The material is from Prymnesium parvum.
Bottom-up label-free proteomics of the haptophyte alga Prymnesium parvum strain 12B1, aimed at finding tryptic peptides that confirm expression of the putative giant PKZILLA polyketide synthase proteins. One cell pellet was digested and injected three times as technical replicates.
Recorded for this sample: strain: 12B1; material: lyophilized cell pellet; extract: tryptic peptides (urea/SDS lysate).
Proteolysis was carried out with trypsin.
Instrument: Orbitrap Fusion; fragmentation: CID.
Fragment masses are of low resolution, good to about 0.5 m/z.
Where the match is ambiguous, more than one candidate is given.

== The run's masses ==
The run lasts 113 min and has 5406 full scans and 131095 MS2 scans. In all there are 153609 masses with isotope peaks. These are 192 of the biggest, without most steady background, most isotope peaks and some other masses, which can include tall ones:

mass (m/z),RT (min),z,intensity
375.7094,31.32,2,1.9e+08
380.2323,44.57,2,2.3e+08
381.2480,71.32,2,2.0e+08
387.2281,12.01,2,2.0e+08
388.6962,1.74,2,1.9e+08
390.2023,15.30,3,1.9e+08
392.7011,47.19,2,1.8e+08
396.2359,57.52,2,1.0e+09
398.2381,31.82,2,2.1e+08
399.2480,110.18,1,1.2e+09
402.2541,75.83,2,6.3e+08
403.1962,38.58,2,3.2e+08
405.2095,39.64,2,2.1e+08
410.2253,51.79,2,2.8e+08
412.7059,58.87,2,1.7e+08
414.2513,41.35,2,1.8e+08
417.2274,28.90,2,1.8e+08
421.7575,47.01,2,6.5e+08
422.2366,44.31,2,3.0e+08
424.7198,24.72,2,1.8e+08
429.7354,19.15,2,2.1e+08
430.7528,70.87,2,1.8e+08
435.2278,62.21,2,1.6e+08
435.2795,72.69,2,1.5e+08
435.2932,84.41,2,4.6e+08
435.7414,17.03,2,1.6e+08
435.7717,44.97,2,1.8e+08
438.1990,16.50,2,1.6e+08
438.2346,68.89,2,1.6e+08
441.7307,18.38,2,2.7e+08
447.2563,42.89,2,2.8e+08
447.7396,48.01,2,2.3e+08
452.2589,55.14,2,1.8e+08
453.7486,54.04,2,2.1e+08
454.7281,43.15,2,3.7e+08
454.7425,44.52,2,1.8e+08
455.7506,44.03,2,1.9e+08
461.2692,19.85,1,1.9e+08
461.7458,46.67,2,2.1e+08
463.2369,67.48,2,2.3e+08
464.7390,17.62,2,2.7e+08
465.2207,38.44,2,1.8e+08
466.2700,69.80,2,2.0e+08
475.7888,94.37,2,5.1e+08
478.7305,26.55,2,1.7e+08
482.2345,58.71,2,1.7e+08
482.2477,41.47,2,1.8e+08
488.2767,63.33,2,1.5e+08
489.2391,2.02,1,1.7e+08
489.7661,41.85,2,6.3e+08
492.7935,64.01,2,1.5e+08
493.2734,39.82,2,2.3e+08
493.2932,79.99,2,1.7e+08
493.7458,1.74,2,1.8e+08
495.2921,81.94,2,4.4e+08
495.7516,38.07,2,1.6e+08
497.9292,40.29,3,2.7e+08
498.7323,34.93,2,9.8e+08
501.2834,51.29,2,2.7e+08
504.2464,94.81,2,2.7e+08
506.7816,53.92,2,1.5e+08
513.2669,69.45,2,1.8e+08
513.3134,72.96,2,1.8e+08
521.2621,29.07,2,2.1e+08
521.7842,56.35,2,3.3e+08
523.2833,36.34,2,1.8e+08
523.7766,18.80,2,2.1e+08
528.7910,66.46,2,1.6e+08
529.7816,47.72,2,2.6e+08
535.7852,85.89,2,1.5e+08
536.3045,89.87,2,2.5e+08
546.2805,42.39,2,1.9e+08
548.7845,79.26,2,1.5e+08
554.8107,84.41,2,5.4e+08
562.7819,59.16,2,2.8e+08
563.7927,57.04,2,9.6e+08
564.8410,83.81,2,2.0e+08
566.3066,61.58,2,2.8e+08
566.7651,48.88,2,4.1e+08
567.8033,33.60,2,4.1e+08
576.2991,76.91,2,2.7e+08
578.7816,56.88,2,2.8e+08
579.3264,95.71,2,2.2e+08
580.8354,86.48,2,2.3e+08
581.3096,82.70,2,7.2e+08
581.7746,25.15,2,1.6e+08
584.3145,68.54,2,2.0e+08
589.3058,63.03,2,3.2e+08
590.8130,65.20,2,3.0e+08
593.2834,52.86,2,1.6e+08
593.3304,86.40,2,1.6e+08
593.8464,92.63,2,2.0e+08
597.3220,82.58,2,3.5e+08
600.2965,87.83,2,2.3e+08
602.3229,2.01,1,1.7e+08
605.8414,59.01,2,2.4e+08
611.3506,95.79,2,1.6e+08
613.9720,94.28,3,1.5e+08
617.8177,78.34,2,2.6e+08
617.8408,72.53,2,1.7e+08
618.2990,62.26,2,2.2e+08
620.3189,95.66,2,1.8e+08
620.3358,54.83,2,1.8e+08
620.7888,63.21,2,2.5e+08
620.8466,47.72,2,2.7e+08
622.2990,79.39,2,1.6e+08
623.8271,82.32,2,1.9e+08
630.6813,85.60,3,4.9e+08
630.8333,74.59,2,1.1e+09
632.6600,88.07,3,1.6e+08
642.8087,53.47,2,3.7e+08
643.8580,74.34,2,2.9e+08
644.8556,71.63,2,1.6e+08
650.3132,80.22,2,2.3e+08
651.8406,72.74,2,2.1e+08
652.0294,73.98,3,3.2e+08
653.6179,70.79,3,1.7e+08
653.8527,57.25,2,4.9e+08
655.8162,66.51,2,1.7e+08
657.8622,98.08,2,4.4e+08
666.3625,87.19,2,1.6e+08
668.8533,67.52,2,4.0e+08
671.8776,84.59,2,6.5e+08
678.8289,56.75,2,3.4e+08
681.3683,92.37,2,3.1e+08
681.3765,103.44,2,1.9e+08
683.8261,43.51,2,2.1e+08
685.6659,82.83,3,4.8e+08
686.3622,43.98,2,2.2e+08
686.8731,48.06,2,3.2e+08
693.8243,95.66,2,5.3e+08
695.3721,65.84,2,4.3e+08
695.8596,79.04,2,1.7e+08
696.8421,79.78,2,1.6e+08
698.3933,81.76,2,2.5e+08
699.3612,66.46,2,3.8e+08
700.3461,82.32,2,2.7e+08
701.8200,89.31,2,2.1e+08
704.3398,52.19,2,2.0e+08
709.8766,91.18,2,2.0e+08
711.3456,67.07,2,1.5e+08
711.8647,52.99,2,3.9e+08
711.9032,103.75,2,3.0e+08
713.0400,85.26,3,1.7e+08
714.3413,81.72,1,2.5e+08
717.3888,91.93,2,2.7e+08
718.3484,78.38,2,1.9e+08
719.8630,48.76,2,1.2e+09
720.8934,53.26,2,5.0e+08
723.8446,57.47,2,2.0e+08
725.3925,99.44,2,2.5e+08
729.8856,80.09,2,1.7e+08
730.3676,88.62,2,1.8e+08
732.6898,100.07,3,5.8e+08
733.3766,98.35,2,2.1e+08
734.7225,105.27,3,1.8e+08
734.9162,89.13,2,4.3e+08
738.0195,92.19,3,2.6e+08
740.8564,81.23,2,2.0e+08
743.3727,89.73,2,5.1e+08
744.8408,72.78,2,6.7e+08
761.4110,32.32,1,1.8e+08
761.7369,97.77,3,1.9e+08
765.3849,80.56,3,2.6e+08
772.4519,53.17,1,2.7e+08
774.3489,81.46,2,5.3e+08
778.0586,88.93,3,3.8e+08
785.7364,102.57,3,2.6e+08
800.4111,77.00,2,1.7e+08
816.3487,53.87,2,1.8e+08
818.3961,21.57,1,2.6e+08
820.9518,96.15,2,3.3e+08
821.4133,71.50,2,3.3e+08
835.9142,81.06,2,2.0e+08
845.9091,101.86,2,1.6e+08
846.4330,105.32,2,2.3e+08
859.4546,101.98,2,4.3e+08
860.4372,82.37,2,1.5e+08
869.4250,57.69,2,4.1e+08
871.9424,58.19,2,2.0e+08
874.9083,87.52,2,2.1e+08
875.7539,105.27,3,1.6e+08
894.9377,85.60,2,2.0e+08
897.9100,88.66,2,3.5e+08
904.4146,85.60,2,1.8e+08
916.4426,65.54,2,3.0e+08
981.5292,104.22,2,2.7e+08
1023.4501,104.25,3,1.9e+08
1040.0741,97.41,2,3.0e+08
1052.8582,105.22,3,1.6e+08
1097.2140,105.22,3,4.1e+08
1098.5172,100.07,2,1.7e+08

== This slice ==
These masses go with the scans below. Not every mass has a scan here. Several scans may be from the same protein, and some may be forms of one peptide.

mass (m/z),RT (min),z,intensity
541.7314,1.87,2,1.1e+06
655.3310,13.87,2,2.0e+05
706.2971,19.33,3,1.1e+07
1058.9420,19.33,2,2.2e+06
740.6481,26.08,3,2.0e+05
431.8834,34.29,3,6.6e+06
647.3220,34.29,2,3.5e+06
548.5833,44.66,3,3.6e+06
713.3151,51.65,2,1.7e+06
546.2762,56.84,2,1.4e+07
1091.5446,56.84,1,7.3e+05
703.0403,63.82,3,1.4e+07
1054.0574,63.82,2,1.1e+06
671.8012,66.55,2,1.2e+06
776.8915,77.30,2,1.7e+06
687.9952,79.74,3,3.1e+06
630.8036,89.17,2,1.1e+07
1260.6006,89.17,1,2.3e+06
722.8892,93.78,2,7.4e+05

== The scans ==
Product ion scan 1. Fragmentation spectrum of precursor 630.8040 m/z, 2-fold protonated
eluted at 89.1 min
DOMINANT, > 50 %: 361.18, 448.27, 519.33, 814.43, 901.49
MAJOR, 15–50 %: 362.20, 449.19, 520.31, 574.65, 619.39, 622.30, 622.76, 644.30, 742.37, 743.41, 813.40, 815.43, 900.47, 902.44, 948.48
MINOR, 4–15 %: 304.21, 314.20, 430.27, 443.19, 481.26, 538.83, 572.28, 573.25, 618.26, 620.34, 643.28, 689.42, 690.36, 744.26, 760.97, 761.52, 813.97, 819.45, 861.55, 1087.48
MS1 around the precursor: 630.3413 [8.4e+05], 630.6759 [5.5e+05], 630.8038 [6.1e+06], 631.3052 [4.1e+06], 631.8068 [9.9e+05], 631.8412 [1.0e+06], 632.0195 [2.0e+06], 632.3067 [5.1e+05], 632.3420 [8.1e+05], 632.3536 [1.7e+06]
Sequences that fit:
1. (ac)-SAIEEAVASGER - 0.99
Identified fragments:
* 304.21 = y_2
* 314.20 = b_3
* 361.18 = y_3
* 362.20 = y_3 iso1
* 430.27 = y_4-H2O
* 443.19 = b_4
* 448.27 = y_4
* 519.33 = y_5
* 572.28 = b_5
* 618.26 = y_6
* 622.76 = p-NH3++
* 643.28 = b_6
* 689.42 = y_7
* 742.37 = b_7
* 813.40 = b_8
* 900.47 = b_9

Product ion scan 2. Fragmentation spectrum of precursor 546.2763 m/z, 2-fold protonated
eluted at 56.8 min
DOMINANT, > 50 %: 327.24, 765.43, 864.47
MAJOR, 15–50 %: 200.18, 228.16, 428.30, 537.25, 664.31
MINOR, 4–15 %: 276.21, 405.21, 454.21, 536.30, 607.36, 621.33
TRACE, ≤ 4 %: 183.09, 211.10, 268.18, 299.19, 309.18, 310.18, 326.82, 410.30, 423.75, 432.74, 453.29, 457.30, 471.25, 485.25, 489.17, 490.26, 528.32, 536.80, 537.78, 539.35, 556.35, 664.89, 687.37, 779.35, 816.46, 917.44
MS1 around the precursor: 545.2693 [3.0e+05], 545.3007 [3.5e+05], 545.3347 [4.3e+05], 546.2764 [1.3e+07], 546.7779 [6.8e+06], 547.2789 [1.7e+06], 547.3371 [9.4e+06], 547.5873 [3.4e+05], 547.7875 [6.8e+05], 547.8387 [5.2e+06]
Sequences that fit:
1. NLVTGAMETR - 0.99
Identified fragments:
* 200.18 = a_2
* 211.10 = b_2-NH3
* 228.16 = b_2
* 276.21 = y_2
* 299.19 = a_3
* 309.18 = b_3-H2O
* 327.24 = b_3
* 405.21 = y_3
* 410.30 = b_4-H2O
* 423.75 = y_8-H2O++
* 428.30 = b_4
* 432.74 = y_8++
* 457.30 = a_5
* 528.32 = a_6
* 536.30 = y_4
* 537.25 = p-H2O++
* 539.35 = b_6-NH3
* 556.35 = b_6
* 607.36 = y_5
* 664.31 = y_6
* 687.37 = b_7
* 765.43 = y_7
* 816.46 = b_8
* 864.47 = y_8
* 917.44 = b_9

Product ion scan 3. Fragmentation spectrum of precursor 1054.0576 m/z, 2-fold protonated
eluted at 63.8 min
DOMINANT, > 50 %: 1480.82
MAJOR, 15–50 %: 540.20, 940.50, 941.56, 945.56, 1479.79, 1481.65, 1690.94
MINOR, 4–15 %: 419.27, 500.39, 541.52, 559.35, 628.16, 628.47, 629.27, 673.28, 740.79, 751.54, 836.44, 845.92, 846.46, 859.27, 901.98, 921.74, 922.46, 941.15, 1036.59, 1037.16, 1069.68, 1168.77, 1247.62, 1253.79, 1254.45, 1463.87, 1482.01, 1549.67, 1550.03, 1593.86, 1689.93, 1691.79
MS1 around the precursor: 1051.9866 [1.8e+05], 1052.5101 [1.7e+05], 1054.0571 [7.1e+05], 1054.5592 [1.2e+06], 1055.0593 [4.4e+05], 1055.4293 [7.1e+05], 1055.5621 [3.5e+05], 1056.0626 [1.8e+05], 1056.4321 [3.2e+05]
Sequences that fit:
1. FAAQPIPENAKPGLNPEVSK - 0.90
Identified fragments:
* 559.35 = y_5
* 628.47 = b_6
* 673.28 = y_6
* 740.79 = y_14++
* 836.44 = b_8-H2O
* 845.92 = y_16++
* 922.46 = y_9-H2O
* 940.50 = y_9
* 1247.62 = b_12-NH3
* 1253.79 = y_12
* 1479.79 = y_14
* 1689.93 = y_16

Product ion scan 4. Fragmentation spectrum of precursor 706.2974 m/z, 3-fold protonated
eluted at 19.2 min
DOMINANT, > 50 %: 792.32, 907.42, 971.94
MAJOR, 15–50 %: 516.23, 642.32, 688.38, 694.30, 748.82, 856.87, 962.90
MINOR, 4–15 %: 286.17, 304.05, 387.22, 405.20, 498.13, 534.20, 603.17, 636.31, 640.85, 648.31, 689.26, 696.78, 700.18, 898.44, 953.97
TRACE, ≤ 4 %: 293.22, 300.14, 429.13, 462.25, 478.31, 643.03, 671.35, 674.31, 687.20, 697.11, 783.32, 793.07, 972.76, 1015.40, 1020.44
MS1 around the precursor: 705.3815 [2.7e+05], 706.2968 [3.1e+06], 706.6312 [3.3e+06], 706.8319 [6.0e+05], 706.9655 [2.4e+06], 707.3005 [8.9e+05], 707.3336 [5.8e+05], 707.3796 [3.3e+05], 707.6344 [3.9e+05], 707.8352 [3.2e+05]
Sequences that fit:
1. SSETESSETTETEDKEAEK - 0.90
Identified fragments:
* 286.17 = b_3-H2O
* 304.05 = b_3
* 387.22 = b_4-H2O
* 405.20 = b_4
* 516.23 = b_5-H2O
* 534.20 = b_5
* 603.17 = b_6-H2O
* 640.85 = y_11++
* 642.32 = y_17-H2O+++
* 700.18 = b_13++
* 748.82 = y_13++
* 792.32 = y_14++
* 856.87 = y_15++
* 907.42 = y_16++
* 962.90 = y_17-H2O++
* 971.94 = y_17++
* 1015.40 = y_18++

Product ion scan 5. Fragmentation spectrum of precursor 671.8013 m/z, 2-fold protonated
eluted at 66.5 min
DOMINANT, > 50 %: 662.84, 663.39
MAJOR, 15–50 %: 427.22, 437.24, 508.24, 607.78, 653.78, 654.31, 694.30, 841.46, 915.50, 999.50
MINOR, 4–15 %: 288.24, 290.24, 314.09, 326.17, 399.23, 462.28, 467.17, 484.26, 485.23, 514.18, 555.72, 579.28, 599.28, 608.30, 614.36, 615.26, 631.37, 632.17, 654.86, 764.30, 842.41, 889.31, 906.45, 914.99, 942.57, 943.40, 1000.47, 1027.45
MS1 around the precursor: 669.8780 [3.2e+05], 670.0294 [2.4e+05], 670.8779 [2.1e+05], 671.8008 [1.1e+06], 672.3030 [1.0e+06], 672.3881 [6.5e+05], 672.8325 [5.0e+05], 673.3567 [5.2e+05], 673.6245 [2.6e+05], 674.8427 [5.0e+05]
Sequences that fit:
1. GATNGTFDAAFDR - 0.99
Identified fragments:
* 290.24 = y_2
* 326.17 = b_4-H2O
* 437.24 = y_3
* 484.26 = b_6-H2O
* 485.23 = b_6-NH3
* 508.24 = y_4
* 579.28 = y_5
* 607.78 = y_11++
* 631.37 = b_7-H2O
* 662.84 = p-H2O++
* 694.30 = y_6
* 764.30 = b_8
* 841.46 = y_7
* 842.41 = y_7 iso1
* 889.31 = b_10-NH3
* 906.45 = b_10
* 942.57 = y_8
* 943.40 = y_8 iso1
* 999.50 = y_9
* 1000.47 = y_9 iso1

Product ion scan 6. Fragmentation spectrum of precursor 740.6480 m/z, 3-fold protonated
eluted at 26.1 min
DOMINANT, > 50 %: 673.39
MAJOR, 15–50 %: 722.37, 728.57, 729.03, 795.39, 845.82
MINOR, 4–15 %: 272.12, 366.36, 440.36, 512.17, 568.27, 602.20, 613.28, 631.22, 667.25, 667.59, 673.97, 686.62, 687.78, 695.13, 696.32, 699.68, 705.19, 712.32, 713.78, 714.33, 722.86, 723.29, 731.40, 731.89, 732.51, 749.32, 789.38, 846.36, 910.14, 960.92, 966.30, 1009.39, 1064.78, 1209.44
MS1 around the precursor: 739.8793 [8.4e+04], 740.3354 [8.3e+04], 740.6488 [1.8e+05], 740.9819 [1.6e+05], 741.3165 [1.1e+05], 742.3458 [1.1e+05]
Sequences that fit:
1. DSPTETTGGDDEAGGAGGGAADRR - 0.90
Identified fragments:
* 272.12 = a_3
* 512.17 = b_5-H2O
* 613.28 = b_6-H2O
* 631.22 = b_6
* 667.25 = b_14++
* 673.39 = y_22+++
* 687.78 = y_15++
* 714.33 = b_7-H2O
* 722.37 = b_16-H2O++
* 731.40 = b_16++
* 789.38 = b_8
* 795.39 = y_18++
* 845.82 = y_19++
* 846.36 = b_9
* 960.92 = y_21++
* 1009.39 = y_22++

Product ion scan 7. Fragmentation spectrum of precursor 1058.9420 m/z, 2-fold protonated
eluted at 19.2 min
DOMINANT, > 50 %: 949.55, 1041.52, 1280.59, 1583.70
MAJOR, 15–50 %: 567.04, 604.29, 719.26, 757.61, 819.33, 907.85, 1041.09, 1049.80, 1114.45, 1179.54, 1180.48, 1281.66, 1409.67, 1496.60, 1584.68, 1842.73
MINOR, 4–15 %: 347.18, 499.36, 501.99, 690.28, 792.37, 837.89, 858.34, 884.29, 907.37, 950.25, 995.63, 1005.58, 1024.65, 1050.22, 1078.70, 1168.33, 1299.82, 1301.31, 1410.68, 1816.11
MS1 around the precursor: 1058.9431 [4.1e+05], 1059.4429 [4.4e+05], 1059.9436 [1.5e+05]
Sequences that fit:
1. SSETESSETTETEDKEAEK - 0.99
Identified fragments:
* 347.18 = y_3
* 604.29 = y_5
* 690.28 = b_7-H2O
* 719.26 = y_6
* 792.37 = y_14++
* 819.33 = b_8-H2O
* 907.37 = y_16++
* 949.55 = y_8
* 1049.80 = p-H2O++
* 1168.33 = b_11
* 1179.54 = y_10
* 1180.48 = y_10 iso1
* 1280.59 = y_11
* 1281.66 = y_11 iso1
* 1409.67 = y_12
* 1410.68 = y_12 iso1
* 1496.60 = y_13
* 1583.70 = y_14
* 1584.68 = y_14 iso1

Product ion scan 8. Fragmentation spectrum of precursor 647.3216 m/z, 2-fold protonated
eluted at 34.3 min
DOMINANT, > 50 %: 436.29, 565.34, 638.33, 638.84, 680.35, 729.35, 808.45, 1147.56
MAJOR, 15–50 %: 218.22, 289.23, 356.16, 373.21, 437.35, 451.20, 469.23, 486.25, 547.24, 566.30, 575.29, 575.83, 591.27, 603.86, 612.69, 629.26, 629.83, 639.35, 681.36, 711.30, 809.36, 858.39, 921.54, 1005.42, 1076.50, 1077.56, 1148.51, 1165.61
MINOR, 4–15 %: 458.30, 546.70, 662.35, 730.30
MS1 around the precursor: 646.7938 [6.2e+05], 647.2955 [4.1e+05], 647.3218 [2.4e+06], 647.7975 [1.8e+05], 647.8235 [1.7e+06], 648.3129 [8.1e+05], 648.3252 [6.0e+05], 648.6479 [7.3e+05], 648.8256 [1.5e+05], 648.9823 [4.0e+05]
Sequences that fit:
1. SGGGNIKDEFAAK - 0.99
Identified fragments:
* 218.22 = y_2
* 289.23 = y_3
* 356.16 = b_5-NH3
* 373.21 = b_5
* 436.29 = y_4
* 437.35 = y_4 iso1
* 458.30 = a_6
* 469.23 = b_6-NH3
* 486.25 = b_6
* 546.70 = y_10++
* 565.34 = y_5
* 566.30 = y_5 iso1
* 575.29 = y_11++
* 603.86 = y_12++
* 638.33 = p-H2O++
* 662.35 = y_6-H2O
* 680.35 = y_6
* 681.36 = y_6 iso1
* 711.30 = b_8-H2O
* 729.35 = b_8
* 730.30 = b_8 iso1
* 808.45 = y_7
* 809.36 = y_7 iso1
* 858.39 = b_9
* 921.54 = y_8
* 1005.42 = b_10
* 1076.50 = b_11
* 1077.56 = b_11 iso1
* 1147.56 = b_12
* 1148.51 = b_12 iso1

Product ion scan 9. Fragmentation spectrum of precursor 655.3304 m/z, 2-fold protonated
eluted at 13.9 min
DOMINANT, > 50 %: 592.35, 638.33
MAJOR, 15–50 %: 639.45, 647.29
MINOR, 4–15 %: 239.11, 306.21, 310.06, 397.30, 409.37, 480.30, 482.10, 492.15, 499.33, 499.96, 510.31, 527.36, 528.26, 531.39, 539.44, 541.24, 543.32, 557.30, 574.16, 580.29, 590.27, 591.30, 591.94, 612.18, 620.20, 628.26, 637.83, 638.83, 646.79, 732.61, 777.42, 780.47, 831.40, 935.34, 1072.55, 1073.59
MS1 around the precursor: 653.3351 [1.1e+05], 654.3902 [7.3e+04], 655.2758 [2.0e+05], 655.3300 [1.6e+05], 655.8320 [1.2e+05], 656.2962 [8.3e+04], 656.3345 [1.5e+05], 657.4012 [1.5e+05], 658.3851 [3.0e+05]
Sequences that fit:
1. THAVAVAEGNQGR - 0.90
Identified fragments:
* 239.11 = b_2
* 310.06 = b_3
* 409.37 = b_4
* 480.30 = b_5
* 527.36 = y_11-H2O++
* 531.39 = y_5
* 647.29 = p-NH3++

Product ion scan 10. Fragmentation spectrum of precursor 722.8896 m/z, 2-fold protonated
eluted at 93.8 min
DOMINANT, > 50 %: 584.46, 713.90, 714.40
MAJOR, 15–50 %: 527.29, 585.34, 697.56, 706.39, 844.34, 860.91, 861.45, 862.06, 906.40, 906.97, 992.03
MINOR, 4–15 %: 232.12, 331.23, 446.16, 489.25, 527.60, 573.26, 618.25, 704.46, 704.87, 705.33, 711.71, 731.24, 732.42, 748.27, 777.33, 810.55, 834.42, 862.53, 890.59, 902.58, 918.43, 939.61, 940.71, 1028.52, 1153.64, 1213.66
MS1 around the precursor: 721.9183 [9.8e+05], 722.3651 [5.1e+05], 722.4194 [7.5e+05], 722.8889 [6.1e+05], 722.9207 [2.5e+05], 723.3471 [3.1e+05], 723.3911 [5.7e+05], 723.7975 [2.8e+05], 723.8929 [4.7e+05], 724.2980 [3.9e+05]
Sequences that fit:
1. QYDVELLGPVVGR - 0.99
Identified fragments:
* 232.12 = y_2
* 331.23 = y_3
* 489.25 = b_4-NH3
* 527.29 = y_5
* 584.46 = y_6
* 585.34 = y_6 iso1
* 618.25 = b_5-NH3
* 697.56 = y_7
* 713.90 = p-H2O++
* 731.24 = b_6-NH3
* 748.27 = b_6
* 810.55 = y_8
* 844.34 = b_7-NH3
* 861.45 = b_7
* 918.43 = b_8
* 939.61 = y_9
* 940.71 = y_9 iso1
* 1153.64 = y_11
* 1213.66 = b_11

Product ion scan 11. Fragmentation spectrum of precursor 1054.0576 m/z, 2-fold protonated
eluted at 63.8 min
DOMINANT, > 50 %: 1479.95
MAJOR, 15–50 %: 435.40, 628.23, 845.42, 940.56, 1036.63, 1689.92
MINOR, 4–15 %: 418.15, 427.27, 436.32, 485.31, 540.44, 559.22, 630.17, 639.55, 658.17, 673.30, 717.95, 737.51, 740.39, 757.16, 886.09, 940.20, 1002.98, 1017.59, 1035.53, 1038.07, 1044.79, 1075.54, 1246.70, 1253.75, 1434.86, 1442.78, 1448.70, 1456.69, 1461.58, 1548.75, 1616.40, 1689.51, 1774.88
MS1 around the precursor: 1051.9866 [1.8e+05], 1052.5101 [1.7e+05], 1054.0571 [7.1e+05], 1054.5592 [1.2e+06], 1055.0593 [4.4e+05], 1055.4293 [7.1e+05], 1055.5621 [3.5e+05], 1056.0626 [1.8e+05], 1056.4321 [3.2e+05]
The same precursor as scan 3 and at about the same time. Recurring here: scan 3's b_6, y_5, y_6, y_9, y_12, y_14, y_14++ and y_16.
Sequences that fit:
1. FAAQPIPENAKPGLNPEVSK - 0.90
Identified fragments:
* 418.15 = b_4
* 559.22 = y_5
* 628.23 = b_6
* 673.30 = y_6
* 717.95 = b_14++
* 740.39 = y_14++
* 845.42 = y_16++
* 940.56 = y_9
* 1044.79 = p-H2O++
* 1246.70 = b_12-H2O
* 1253.75 = y_12
* 1434.86 = b_14
* 1461.58 = y_14-H2O
* 1479.95 = y_14
* 1548.75 = b_15
* 1689.92 = y_16
* 1774.88 = b_17

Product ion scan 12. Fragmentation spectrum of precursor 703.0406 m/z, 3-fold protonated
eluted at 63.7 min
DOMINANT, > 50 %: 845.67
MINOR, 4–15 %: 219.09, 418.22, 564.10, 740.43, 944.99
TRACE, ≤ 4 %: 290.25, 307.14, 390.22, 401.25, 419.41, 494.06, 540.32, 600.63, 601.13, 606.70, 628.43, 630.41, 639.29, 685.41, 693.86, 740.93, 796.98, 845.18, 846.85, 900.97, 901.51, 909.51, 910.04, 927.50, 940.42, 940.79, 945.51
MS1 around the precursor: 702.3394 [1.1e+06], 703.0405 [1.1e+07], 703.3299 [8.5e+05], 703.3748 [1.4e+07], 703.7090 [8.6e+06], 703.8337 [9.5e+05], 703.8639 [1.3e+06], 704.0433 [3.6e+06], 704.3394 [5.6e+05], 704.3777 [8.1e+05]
The same neutral mass as scan 3, at another charge and at about the same time. Shared peaks include that scan's b_6, y_14++ and y_16++.
Sequences that fit:
1. FAAQPIPENAKPGLNPEVSK - 0.90
Identified fragments:
* 219.09 = b_2
* 290.25 = b_3
* 418.22 = b_4
* 419.41 = b_4 iso1
* 564.10 = y_16+++
* 628.43 = b_6
* 740.43 = y_14++
* 845.67 = y_16++
* 944.99 = y_18++

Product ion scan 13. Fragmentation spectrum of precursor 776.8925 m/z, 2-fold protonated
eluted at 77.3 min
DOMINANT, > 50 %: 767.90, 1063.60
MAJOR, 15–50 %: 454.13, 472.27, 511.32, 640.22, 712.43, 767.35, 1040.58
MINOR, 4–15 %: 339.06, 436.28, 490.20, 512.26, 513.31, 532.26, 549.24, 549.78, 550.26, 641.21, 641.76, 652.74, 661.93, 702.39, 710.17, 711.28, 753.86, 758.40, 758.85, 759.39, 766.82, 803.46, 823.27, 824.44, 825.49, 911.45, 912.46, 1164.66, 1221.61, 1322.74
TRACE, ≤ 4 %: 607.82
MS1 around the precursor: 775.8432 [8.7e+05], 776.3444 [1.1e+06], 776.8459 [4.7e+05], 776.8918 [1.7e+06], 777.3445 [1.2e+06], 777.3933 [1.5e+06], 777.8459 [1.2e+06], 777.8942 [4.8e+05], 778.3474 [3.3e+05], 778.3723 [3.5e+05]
Sequences that fit:
1. TETGTPYTTAELLR - 0.90
Identified fragments:
* 472.27 = b_5-H2O
* 490.20 = b_5
* 532.26 = y_9++
* 661.93 = y_12++
* 702.39 = y_6
* 767.90 = p-H2O++
* 803.46 = y_7
* 1063.60 = y_9
* 1164.66 = y_10
* 1221.61 = y_11
* 1322.74 = y_12

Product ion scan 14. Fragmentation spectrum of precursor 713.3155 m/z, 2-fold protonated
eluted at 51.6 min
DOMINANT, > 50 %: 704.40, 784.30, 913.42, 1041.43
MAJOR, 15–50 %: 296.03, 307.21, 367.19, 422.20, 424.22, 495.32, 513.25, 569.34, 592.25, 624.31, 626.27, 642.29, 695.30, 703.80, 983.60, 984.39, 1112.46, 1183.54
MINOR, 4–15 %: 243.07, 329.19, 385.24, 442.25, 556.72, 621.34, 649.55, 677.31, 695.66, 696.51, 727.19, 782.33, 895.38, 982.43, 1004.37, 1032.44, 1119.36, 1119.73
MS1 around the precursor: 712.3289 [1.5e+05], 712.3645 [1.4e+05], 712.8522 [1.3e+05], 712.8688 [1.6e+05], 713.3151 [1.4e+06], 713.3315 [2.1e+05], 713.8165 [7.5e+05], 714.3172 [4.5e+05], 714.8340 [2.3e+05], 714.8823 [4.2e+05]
Sequences that fit:
1. ELAAGAEGTGFDC(cam)K - 0.99
Identified fragments:
* 243.07 = b_2
* 296.03 = b_3-H2O
* 307.21 = y_2
* 367.19 = b_4-H2O
* 385.24 = b_4
* 422.20 = y_3
* 424.22 = b_5-H2O
* 442.25 = b_5
* 495.32 = b_6-H2O
* 513.25 = b_6
* 556.72 = y_11++
* 569.34 = y_4
* 592.25 = y_12++
* 624.31 = b_7-H2O
* 626.27 = y_5
* 642.29 = b_7
* 704.40 = p-H2O++
* 727.19 = y_6
* 782.33 = b_9-H2O
* 784.30 = y_7
* 895.38 = y_8-H2O
* 913.42 = y_8
* 984.39 = y_9
* 1004.37 = b_11
* 1041.43 = y_10
* 1112.46 = y_11
* 1119.36 = b_12
* 1183.54 = y_12

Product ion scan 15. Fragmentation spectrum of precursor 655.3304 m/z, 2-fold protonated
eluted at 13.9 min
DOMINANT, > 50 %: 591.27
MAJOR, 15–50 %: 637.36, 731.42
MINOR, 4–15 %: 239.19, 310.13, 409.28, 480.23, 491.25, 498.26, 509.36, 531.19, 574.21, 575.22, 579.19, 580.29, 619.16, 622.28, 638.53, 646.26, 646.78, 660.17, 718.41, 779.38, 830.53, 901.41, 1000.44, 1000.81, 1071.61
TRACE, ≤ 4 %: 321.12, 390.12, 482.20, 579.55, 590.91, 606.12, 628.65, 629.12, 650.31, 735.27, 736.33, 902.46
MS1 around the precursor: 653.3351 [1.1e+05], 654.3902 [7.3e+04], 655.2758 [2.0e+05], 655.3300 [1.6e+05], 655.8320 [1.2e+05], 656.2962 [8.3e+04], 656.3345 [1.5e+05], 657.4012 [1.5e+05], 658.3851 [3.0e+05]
Same precursor as scan 9 and at about the same time. Shared peaks include scan 9's b_2, b_3, b_4, b_5 and y_5.
Sequences that fit:
1. THAVAVAEGNQGR - 0.99
Identified fragments:
* 239.19 = b_2
* 310.13 = b_3
* 409.28 = b_4
* 480.23 = b_5
* 531.19 = y_5
* 579.19 = b_6
* 622.28 = a_7
* 646.26 = p-H2O++
* 650.31 = b_7
* 660.17 = y_6
* 731.42 = y_7
* 779.38 = b_8
* 830.53 = y_8
* 901.41 = y_9
* 902.46 = y_9 iso1
* 1000.44 = y_10
* 1071.61 = y_11

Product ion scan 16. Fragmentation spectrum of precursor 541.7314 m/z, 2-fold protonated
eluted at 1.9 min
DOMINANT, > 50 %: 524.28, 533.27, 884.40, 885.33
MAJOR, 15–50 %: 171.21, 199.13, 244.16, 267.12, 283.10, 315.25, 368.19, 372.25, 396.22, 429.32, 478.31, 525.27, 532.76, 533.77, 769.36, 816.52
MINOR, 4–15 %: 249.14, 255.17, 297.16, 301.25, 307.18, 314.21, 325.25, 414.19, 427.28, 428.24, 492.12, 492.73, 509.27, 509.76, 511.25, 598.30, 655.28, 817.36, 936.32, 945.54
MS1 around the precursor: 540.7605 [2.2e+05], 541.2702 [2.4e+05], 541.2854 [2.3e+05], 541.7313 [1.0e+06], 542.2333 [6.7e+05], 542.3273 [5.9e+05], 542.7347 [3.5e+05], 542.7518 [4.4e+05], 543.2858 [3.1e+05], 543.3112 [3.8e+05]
Sequences that fit: not identified

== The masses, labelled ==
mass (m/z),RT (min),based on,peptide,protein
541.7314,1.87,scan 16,unknown,-
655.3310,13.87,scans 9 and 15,THAVAVAEGNQGR,Uncharacterized protein (A0AB34K5K9)
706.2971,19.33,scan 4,SSETESSETTETEDKEAEK,Proteasome activator PA28 C-terminal domain-containing protein (A0AB34IMN9)
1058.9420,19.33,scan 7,SSETESSETTETEDKEAEK,Proteasome activator PA28 C-terminal domain-containing protein (A0AB34IMN9)
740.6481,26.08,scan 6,DSPTETTGGDDEAGGAGGGAADRR,Uncharacterized protein (A0AB34K5K9)
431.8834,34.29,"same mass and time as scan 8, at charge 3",SGGGNIKDEFAAK,Peptidyl-prolyl cis-trans isomerase (A0AB34ILJ8)
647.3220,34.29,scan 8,SGGGNIKDEFAAK,Peptidyl-prolyl cis-trans isomerase (A0AB34ILJ8)
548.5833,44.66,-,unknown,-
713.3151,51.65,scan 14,ELAAGAEGTGFDC(cam)K,Ubiquitin carboxyl-terminal hydrolase (A0AB34J4S8)
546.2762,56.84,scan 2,NLVTGAMETR,Peptidyl-prolyl cis-trans isomerase (A0AB34ILJ8)
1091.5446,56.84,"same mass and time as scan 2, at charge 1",NLVTGAMETR,Peptidyl-prolyl cis-trans isomerase (A0AB34ILJ8)
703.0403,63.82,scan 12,FAAQPIPENAKPGLNPEVSK,Proteasome activator PA28 C-terminal domain-containing protein (A0AB34IMN9)
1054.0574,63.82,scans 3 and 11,FAAQPIPENAKPGLNPEVSK,Proteasome activator PA28 C-terminal domain-containing protein (A0AB34IMN9)
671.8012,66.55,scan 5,GATNGTFDAAFDR,Thiopurine S-methyltransferase (A0AB34JVJ3)
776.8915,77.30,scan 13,TETGTPYTTAELLR,Thiopurine S-methyltransferase (A0AB34JVJ3)
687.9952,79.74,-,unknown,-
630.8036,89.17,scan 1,(ac)-SAIEEAVASGER,Proteasome activator PA28 C-terminal domain-containing protein (A0AB34IMN9)
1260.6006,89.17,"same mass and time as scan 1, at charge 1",(ac)-SAIEEAVASGER,Proteasome activator PA28 C-terminal domain-containing protein (A0AB34IMN9)
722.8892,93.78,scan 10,QYDVELLGPVVGR,Thiopurine S-methyltransferase (A0AB34JVJ3)

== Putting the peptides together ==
- Scans 1, 3, 4, 7, 11 and 12: 3 peptides of Proteasome activator PA28 C-terminal domain-containing protein (AB1Y20_011369, A0AB34IMN9). These scans cover residues 2-13, 45-64 and 145-163 of its 249 residues.
- Scans 2 and 8: 2 peptides of Peptidyl-prolyl cis-trans isomerase (AB1Y20_010968, A0AB34ILJ8). These scans cover residues 81-103 of its 234 residues.
- Scans 5, 10 and 13: 3 peptides of Thiopurine S-methyltransferase (AB1Y20_019761, A0AB34JVJ3). These scans cover residues 80-92, 177-190 and 217-229 of its 322 residues.
- Scans 6, 9 and 15: 2 peptides of Uncharacterized protein (AB1Y20_000524, A0AB34K5K9). These scans cover residues 212-235 and 582-594 of its 792 residues.